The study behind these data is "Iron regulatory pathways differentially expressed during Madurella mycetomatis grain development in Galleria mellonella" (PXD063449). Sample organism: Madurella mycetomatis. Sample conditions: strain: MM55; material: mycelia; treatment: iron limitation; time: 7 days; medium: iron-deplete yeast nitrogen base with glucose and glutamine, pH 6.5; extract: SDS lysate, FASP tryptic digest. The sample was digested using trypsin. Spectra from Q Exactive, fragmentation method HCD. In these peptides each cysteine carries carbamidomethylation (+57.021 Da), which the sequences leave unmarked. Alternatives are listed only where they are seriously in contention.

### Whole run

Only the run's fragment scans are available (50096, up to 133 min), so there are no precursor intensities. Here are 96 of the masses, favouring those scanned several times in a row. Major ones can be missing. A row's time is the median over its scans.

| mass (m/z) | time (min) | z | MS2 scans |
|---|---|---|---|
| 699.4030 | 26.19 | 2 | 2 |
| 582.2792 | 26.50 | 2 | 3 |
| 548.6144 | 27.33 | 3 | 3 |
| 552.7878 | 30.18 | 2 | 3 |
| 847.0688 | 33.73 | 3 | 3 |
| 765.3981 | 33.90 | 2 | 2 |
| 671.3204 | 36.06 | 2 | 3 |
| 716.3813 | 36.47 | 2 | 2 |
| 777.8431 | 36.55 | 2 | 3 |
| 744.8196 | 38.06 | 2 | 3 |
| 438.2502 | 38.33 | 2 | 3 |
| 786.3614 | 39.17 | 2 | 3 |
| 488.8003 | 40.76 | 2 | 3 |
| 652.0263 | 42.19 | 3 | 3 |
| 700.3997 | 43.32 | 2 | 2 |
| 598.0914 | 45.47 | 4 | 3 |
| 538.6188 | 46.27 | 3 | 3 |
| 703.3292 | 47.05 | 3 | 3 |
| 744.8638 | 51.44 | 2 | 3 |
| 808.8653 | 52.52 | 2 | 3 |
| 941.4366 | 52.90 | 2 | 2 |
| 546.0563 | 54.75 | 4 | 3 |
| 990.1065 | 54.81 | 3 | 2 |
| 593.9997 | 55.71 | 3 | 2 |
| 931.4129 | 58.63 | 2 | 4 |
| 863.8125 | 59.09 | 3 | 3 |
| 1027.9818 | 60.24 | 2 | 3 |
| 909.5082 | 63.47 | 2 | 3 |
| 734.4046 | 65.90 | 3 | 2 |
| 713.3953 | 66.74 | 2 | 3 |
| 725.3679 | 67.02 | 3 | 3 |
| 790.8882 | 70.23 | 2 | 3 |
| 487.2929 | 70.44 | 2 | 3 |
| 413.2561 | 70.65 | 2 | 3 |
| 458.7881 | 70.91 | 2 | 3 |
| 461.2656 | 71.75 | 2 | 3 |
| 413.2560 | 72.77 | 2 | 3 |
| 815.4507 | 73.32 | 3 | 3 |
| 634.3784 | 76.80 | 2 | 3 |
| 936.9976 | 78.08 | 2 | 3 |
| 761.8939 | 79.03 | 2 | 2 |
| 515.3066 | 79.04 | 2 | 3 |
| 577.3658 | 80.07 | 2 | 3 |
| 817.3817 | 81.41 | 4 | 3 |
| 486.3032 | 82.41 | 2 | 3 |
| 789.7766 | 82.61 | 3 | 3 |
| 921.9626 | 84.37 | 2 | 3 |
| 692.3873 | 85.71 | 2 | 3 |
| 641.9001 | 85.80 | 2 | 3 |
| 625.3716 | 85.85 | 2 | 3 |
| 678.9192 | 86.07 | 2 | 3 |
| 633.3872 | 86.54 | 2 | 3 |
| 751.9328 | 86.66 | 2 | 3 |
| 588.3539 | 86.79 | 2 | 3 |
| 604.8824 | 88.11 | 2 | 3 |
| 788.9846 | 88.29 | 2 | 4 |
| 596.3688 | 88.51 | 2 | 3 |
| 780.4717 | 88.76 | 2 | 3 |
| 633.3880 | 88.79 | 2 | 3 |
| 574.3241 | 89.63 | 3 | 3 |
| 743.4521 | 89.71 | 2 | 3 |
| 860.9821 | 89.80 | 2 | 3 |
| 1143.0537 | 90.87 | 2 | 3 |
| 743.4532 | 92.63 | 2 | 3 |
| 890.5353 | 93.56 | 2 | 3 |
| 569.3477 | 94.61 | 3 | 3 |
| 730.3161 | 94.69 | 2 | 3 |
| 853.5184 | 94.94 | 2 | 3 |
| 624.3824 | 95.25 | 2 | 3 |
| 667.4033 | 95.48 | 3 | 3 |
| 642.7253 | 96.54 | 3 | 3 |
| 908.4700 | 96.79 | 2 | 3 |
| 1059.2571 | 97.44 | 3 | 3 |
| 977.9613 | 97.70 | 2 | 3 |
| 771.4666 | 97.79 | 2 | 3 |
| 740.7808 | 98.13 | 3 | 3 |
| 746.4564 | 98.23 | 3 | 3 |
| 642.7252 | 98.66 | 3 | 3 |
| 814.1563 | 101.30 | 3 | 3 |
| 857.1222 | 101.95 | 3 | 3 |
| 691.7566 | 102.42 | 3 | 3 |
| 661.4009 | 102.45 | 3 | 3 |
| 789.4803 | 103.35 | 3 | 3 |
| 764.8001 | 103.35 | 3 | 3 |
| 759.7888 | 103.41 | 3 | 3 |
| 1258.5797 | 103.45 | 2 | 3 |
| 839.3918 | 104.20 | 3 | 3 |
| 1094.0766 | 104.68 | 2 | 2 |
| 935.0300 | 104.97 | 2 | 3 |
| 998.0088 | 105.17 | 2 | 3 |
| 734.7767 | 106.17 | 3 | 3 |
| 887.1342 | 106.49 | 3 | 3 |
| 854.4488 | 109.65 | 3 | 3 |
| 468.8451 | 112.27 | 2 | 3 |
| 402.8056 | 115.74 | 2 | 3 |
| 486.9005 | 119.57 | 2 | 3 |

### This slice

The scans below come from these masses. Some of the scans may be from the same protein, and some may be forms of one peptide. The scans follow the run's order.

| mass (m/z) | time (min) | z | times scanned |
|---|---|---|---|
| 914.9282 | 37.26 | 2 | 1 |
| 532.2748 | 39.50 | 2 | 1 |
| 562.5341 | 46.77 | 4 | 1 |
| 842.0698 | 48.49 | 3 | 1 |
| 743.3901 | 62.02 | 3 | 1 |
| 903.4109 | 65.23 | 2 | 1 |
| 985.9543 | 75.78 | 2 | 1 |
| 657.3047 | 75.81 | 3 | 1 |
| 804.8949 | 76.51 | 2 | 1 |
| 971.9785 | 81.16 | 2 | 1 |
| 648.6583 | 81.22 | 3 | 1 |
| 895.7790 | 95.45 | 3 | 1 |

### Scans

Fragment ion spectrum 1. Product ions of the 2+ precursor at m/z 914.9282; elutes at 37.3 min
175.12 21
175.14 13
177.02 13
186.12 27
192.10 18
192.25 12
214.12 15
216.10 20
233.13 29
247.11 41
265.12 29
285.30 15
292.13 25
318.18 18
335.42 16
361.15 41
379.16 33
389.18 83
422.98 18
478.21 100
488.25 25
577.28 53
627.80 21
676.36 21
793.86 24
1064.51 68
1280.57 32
Annotated peaks: 318.18 is y3 +GNK | 478.21 is y4 +C | 577.28 is y5 +V | 265.12 is b2 +YT | 379.16 is b3 +N | 247.11 is b2-H2O | 361.15 is b3-H2O | 186.12 is NV-CO internal | 214.12 is NV internal | 216.10 is TN internal | 292.13 is YQ internal | 389.18 is PYQ internal | 488.25 is PYQV internal
Match: YTNVASEPYQVVCGNK (90%)
Protein: Allergen Asp f 4 (MMYC01_202406, A0A175W8P1)

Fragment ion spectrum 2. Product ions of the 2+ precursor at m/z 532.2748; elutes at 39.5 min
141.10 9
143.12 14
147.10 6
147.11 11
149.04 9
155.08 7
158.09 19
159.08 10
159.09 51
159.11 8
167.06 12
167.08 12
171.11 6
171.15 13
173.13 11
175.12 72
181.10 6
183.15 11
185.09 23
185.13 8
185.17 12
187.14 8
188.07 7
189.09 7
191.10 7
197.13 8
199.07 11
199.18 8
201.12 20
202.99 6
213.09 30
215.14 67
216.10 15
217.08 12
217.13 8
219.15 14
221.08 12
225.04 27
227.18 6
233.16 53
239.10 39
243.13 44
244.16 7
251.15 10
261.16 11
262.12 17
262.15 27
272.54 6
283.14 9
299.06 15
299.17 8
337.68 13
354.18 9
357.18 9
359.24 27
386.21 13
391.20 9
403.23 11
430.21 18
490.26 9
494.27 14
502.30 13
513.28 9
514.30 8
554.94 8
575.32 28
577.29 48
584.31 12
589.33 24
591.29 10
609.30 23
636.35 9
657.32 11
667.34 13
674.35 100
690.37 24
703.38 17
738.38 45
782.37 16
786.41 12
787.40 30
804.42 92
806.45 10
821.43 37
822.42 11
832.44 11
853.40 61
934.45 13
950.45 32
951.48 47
Annotated peaks: 175.12 is y1 +R | 262.15 is y2 +S | 391.20 is y3 +E | 490.26 is y4 +V | 577.29 is y5 +S | 674.35 is y6 +P | 337.68 is y6 2+ | 821.43 is y7 +F | 950.45 is y8 +E | 243.13 is b2 +IE | 158.09 is y1-NH3 | 657.32 is y6-NH3 | 215.14 is a2
Match: IEFPSVESR (99%)
Protein: Spartin (MMYC01_210562, A0A175VP62)

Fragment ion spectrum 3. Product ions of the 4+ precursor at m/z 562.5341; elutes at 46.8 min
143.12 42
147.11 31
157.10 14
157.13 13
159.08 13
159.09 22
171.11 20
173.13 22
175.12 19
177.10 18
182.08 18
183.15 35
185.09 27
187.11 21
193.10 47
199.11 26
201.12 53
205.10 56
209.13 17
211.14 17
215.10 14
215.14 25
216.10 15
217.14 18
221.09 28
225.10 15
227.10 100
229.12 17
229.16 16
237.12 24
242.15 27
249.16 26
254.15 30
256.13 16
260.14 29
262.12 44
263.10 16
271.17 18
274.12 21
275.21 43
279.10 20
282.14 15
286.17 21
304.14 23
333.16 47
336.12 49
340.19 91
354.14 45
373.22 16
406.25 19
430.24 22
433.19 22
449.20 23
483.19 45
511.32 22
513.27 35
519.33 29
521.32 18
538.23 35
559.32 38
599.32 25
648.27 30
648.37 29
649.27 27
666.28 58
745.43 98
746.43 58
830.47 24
Annotated peaks: 147.11 is y1 +K | 275.21 is y2 +K | 406.25 is y3 +M | 519.33 is y4 +L | 648.37 is y5 +E | 745.43 is y6 +P | 373.22 is y6 2+ | 205.10 is b2 +FG | 483.19 is b4 +YD | 177.10 is a2
Match: FGYDLQPSHTDQIPELMKK (90%)
Protein: Protease PrtS (MMYC01_206481, A0A175W4A0)

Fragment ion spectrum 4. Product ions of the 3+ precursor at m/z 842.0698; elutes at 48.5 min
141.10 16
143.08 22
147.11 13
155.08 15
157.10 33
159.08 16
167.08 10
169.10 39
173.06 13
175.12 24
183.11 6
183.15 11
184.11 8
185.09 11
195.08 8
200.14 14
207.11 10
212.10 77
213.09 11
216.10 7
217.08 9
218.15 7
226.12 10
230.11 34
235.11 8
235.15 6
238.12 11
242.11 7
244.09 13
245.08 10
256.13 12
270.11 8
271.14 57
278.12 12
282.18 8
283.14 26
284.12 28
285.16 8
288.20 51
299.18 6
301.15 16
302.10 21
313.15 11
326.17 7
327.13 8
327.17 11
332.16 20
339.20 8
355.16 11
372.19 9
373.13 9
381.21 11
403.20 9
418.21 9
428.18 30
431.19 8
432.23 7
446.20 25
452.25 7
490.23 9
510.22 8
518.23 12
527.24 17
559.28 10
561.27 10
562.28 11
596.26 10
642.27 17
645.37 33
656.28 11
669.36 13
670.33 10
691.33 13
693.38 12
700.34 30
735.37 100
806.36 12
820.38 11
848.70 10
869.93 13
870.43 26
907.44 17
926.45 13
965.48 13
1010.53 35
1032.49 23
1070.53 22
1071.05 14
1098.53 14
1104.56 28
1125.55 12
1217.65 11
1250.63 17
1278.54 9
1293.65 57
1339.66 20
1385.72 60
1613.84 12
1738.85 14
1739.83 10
Annotated peaks: 147.11 is y1 +K | 218.15 is y2 +A | 381.21 is y3 +Y | 452.25 is y4 +A | 735.37 is y7 +PGE | 432.23 is y8 2+ +K | 1010.53 is y9 +F | 1125.55 is y10 +D | 1293.65 is y12 +PA | 1738.85 is y16 | 869.93 is y16 2+ | 143.08 is b2 +AA | 230.11 is b3 +S | 301.15 is b4 +A | 372.19 is b5 +A | 200.14 is y2-H2O | 212.10 is b3-H2O | 283.14 is b4-H2O | 244.09 is AGD internal | 282.18 is LPA internal | 284.12 is PAD internal | 302.10 is GDE internal | 332.16 is PAY internal | 355.16 is PGEA internal | 373.13 is AGDE internal | 431.19 is PADF internal | 446.20 is PAYN internal | 518.23 is PGEAY internal | 559.28 is PADFK internal | 870.43 is y16 2+ 13C
Match: AASAAGDELPAYNPADFKPGEAYAK (99%)
Protein: Spartin (MMYC01_210562, A0A175VP62)

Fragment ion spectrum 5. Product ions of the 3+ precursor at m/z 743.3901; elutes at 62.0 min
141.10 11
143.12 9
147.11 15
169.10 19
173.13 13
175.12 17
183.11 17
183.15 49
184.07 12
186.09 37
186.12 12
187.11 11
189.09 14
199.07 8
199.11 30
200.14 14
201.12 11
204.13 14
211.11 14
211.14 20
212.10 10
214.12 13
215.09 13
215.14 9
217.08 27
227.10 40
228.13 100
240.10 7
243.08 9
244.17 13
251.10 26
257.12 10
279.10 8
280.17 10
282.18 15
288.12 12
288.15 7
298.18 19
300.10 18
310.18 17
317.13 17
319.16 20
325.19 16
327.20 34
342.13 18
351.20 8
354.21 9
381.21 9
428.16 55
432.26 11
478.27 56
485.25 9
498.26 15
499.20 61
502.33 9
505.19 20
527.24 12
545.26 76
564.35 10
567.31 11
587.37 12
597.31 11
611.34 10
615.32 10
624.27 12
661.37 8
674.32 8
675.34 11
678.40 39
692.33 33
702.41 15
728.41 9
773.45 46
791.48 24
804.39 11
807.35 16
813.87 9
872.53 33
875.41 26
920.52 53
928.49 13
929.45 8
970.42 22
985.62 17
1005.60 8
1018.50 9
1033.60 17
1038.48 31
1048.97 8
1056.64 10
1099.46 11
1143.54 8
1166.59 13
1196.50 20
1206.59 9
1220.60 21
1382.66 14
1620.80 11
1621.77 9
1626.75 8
Annotated peaks: 147.11 is y1 +K | 310.18 is y2 +Y | 381.21 is y3 +A | 478.27 is y4 +P | 615.32 is y5 +H | 728.41 is y6 +L | 928.49 is y8 +AE | 1220.60 is y10 +YE | 1620.80 is y14 | 228.13 is b2 +IN | 327.20 is b3 +V | 211.11 is b2-NH3 | 200.14 is a2
Match: INVAPISAELYEAELHPAYK (99%)
Protein: Spartin (MMYC01_210562, A0A175VP62)

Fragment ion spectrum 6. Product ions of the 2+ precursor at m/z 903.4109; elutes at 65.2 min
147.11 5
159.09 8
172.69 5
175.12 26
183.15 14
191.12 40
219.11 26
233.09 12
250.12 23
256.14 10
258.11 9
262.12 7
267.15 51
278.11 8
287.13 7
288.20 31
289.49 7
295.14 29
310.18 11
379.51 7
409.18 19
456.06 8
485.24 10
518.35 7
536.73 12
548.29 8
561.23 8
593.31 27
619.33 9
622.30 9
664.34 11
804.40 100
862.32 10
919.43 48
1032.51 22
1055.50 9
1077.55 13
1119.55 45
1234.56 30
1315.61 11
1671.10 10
Annotated peaks: 175.12 is y1 +R | 288.20 is y2 +I | 548.29 is y4 +ME | 804.40 is y7 +GQA | 919.43 is y8 +D | 1032.51 is y9 +L | 1119.55 is y10 +S | 1234.56 is y11 +D | 295.14 is b2 +FF | 409.18 is b3 +N | 267.15 is a2 | 250.12 is NY-CO internal | 262.12 is FN internal | 278.11 is NY internal
Match: FFNYDSLDGQAMEIR (99%)
Protein: Protease PrtS (MMYC01_206481, A0A175W4A0)

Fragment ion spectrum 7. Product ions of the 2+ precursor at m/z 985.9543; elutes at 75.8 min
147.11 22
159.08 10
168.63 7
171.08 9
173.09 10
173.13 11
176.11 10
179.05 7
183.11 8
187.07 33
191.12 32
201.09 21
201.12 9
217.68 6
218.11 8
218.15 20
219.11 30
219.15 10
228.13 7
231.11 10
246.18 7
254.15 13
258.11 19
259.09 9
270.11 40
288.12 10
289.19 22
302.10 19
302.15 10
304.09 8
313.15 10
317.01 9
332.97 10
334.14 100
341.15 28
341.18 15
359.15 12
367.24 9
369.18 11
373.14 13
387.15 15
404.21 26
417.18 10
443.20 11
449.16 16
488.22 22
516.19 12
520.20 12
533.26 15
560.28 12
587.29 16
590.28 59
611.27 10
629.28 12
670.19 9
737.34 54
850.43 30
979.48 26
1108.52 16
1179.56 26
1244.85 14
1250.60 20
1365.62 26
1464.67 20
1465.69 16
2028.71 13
Annotated peaks: 147.11 is y1 +K | 218.15 is y2 +A | 289.19 is y3 +A | 404.21 is y4 +D | 533.26 is y5 +E | 590.28 is y6 +G | 737.34 is y7 +F | 850.43 is y8 +L | 979.48 is y9 +E | 1108.52 is y10 +E | 1179.56 is y11 +A | 1365.62 is y13 +DA | 219.11 is b2 +FA | 334.14 is b3 +D | 201.12 is y2-NH3 | 488.22 is b5-H2O | 587.29 is b6-H2O | 191.12 is a2 | 159.08 is AD-CO internal | 173.09 is AT internal | 187.07 is AD internal | 201.09 is AE internal | 258.11 is ADA internal | 259.09 is EE internal | 270.11 is DAT-H2O internal | 288.12 is DAT internal | 302.10 is GED internal | 359.15 is ADAT internal | 373.14 is GEDA internal | 387.15 is DAAE internal
Match: FADATVDAAEELFGEDAAK as its M+1 isotope (99%)
Protein: Protease PrtS (MMYC01_206481, A0A175W4A0)

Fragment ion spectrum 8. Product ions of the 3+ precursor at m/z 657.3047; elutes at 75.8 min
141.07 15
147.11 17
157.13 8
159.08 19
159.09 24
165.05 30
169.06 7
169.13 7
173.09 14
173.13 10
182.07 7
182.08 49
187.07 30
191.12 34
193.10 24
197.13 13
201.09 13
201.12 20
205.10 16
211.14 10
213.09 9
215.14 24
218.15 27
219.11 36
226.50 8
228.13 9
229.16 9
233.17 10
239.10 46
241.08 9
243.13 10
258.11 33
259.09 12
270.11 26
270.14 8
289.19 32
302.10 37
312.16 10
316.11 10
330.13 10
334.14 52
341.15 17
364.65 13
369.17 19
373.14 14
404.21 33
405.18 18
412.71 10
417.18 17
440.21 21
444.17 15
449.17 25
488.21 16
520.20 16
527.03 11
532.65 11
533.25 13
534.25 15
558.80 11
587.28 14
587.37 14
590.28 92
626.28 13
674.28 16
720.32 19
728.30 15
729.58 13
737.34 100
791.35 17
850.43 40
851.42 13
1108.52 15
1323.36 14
Annotated peaks: 147.11 is y1 +K | 218.15 is y2 +A | 289.19 is y3 +A | 404.21 is y4 +D | 533.25 is y5 +E | 590.28 is y6 +G | 737.34 is y7 +F | 369.17 is y7 2+ | 850.43 is y8 +L | 1108.52 is y10 +EE | 219.11 is b2 +FA | 334.14 is b3 +D | 405.18 is b4 +A | 720.32 is b7 +TVD | 791.35 is b8 +A | 201.12 is y2-NH3 | 488.21 is b5-H2O | 587.28 is b6-H2O | 191.12 is a2 | 159.08 is AD-CO internal | 173.09 is AT internal | 187.07 is AD internal | 201.09 is AE internal | 205.10 is FG internal | 215.14 is EL-CO internal | 241.08 is EE-H2O internal | 243.13 is EL internal | 258.11 is ADA internal | 259.09 is EE internal | 302.10 is GED internal | 316.11 is EDA internal | 330.13 is AEE internal | 373.14 is GEDA internal | 449.17 is FGED internal
Match: FADATVDAAEELFGEDAAK (99%)
Protein: Protease PrtS (MMYC01_206481, A0A175W4A0)

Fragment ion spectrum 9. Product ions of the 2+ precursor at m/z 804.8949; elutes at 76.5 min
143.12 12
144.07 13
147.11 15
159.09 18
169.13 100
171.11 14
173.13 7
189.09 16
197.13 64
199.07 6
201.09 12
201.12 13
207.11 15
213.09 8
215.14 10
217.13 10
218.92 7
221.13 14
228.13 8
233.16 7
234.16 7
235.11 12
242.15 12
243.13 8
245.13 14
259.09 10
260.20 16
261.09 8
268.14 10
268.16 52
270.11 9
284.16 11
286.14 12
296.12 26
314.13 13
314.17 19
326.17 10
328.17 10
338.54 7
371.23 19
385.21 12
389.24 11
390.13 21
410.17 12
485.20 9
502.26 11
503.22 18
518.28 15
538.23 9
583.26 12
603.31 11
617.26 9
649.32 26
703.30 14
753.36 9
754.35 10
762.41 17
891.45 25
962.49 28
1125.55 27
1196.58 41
Annotated peaks: 147.11 is y1 +K | 260.20 is y2 +I | 389.24 is y3 +E | 518.28 is y4 +E | 649.32 is y5 +M | 762.41 is y6 +L | 891.45 is y7 +E | 962.49 is y8 +A | 1125.55 is y9 +Y | 1196.58 is y10 +A | 314.13 is b3 +DTP | 371.23 is y3-H2O | 199.07 is b2-H2O | 296.12 is b3-H2O | 189.09 is a2 | 286.14 is a3 | 268.16 is PVA internal | 314.17 is AEL internal | 390.13 is MEE internal | 502.26 is PVAYA internal | 503.22 is ELME internal
Match: DTPVAYAELMEEIK (99%)
Protein: Dolichol-phosphate mannosyltransferase subunit 3 (MMYC01_209649, A0A175VQR8)

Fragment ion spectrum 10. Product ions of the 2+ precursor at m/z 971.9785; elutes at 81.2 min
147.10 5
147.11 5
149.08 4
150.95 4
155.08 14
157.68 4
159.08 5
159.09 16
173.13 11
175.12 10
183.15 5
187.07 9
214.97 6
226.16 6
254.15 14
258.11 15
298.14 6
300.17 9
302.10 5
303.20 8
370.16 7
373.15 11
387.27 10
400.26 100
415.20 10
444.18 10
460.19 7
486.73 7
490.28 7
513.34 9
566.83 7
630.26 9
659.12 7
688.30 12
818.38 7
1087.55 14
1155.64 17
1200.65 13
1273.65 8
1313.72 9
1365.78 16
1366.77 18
Annotated peaks: 147.11 is y1 +K | 303.20 is y3 +GV | 400.26 is y4 +P | 513.34 is y5 +L | 1087.55 is y10 | 1200.65 is y11 +I | 1313.72 is y12 +L | 258.11 is b3 +AAD | 444.18 is b5 +AD | 630.26 is b6 +W | 155.08 is PG internal | 159.08 is AD-CO internal | 187.07 is AD internal | 254.15 is PGV internal | 300.17 is WL internal | 302.10 is DAD internal | 415.20 is DWL internal | 159.09 is W immonium
Match: AADADWLIGEDCLLPGVK (99%)
Protein: Protease PrtS (MMYC01_206481, A0A175W4A0)

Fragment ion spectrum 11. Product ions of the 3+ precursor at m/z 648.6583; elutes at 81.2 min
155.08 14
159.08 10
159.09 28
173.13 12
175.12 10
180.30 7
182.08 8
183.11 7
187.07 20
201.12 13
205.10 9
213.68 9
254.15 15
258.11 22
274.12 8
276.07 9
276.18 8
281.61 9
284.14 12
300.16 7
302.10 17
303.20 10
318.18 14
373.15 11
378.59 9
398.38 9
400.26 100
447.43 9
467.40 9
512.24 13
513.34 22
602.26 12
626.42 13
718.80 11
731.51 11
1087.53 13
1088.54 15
Annotated peaks: 303.20 is y3 +GVK | 400.26 is y4 +P | 513.34 is y5 +L | 626.42 is y6 +L | 1087.53 is y10 | 258.11 is b3 +AAD | 254.15 is PGV internal | 302.10 is DAD internal | 159.09 is W immonium | 1088.54 is y10 13C
Match: AADADWLIGEDCLLPGVK as its M+1 isotope (90%)
Protein: Protease PrtS (MMYC01_206481, A0A175W4A0)

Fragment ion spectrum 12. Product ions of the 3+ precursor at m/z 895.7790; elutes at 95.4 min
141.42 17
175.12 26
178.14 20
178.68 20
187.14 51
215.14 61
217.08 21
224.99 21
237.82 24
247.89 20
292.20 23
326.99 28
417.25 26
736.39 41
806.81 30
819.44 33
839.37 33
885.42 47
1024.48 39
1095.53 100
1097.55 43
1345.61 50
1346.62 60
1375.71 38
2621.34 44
Annotated peaks: 175.12 is y1 +R | 417.25 is y3 +LE | 736.39 is y6 +TAF | 1024.48 is y8 +QC | 1095.53 is y9 +A | 885.42 is b8 | 1345.61 is b12-H2O | 1346.62 is b12-NH3 | 187.14 is TI-CO internal | 215.14 is TI internal | 217.08 is DT internal
Match: KGIQEDVDTFETILAQCTAFLER as its M+1 isotope (90%)
Protein: Spartin (MMYC01_210562, A0A175VP62)

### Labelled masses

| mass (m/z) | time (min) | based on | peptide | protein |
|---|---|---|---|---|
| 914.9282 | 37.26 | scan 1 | YTNVASEPYQVVCGNK | Allergen Asp f 4 (A0A175W8P1) |
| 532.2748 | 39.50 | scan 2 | IEFPSVESR | Spartin (A0A175VP62) |
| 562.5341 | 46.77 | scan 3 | FGYDLQPSHTDQIPELMKK | Protease PrtS (A0A175W4A0) |
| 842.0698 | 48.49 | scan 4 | AASAAGDELPAYNPADFKPGEAYAK | Spartin (A0A175VP62) |
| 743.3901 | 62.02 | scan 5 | INVAPISAELYEAELHPAYK | Spartin (A0A175VP62) |
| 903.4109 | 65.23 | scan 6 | FFNYDSLDGQAMEIR | Protease PrtS (A0A175W4A0) |
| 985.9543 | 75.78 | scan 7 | FADATVDAAEELFGEDAAK as its M+1 isotope | Protease PrtS (A0A175W4A0) |
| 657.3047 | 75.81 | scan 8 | FADATVDAAEELFGEDAAK | Protease PrtS (A0A175W4A0) |
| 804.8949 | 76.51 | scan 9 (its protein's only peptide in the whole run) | DTPVAYAELMEEIK | Dolichol-phosphate mannosyltransferase subunit 3 (A0A175VQR8) (rests on one peptide) |
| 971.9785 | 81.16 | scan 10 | AADADWLIGEDCLLPGVK | Protease PrtS (A0A175W4A0) |
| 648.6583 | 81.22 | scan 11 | AADADWLIGEDCLLPGVK as its M+1 isotope | Protease PrtS (A0A175W4A0) |
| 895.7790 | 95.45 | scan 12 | KGIQEDVDTFETILAQCTAFLER as its M+1 isotope | Spartin (A0A175VP62) |

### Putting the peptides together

- Scans 2, 4, 5 and 12: 4 peptides of Spartin (MMYC01_210562, A0A175VP62). These scans cover residues 110-141, 167-191 and 265-284 of its 536 residues.
- Scans 3, 6, 7, 8, 10 and 11: 4 peptides of Protease PrtS (MMYC01_206481, A0A175W4A0). These scans cover residues 195-209, 294-311, 330-348 and 409-427 of its 442 residues.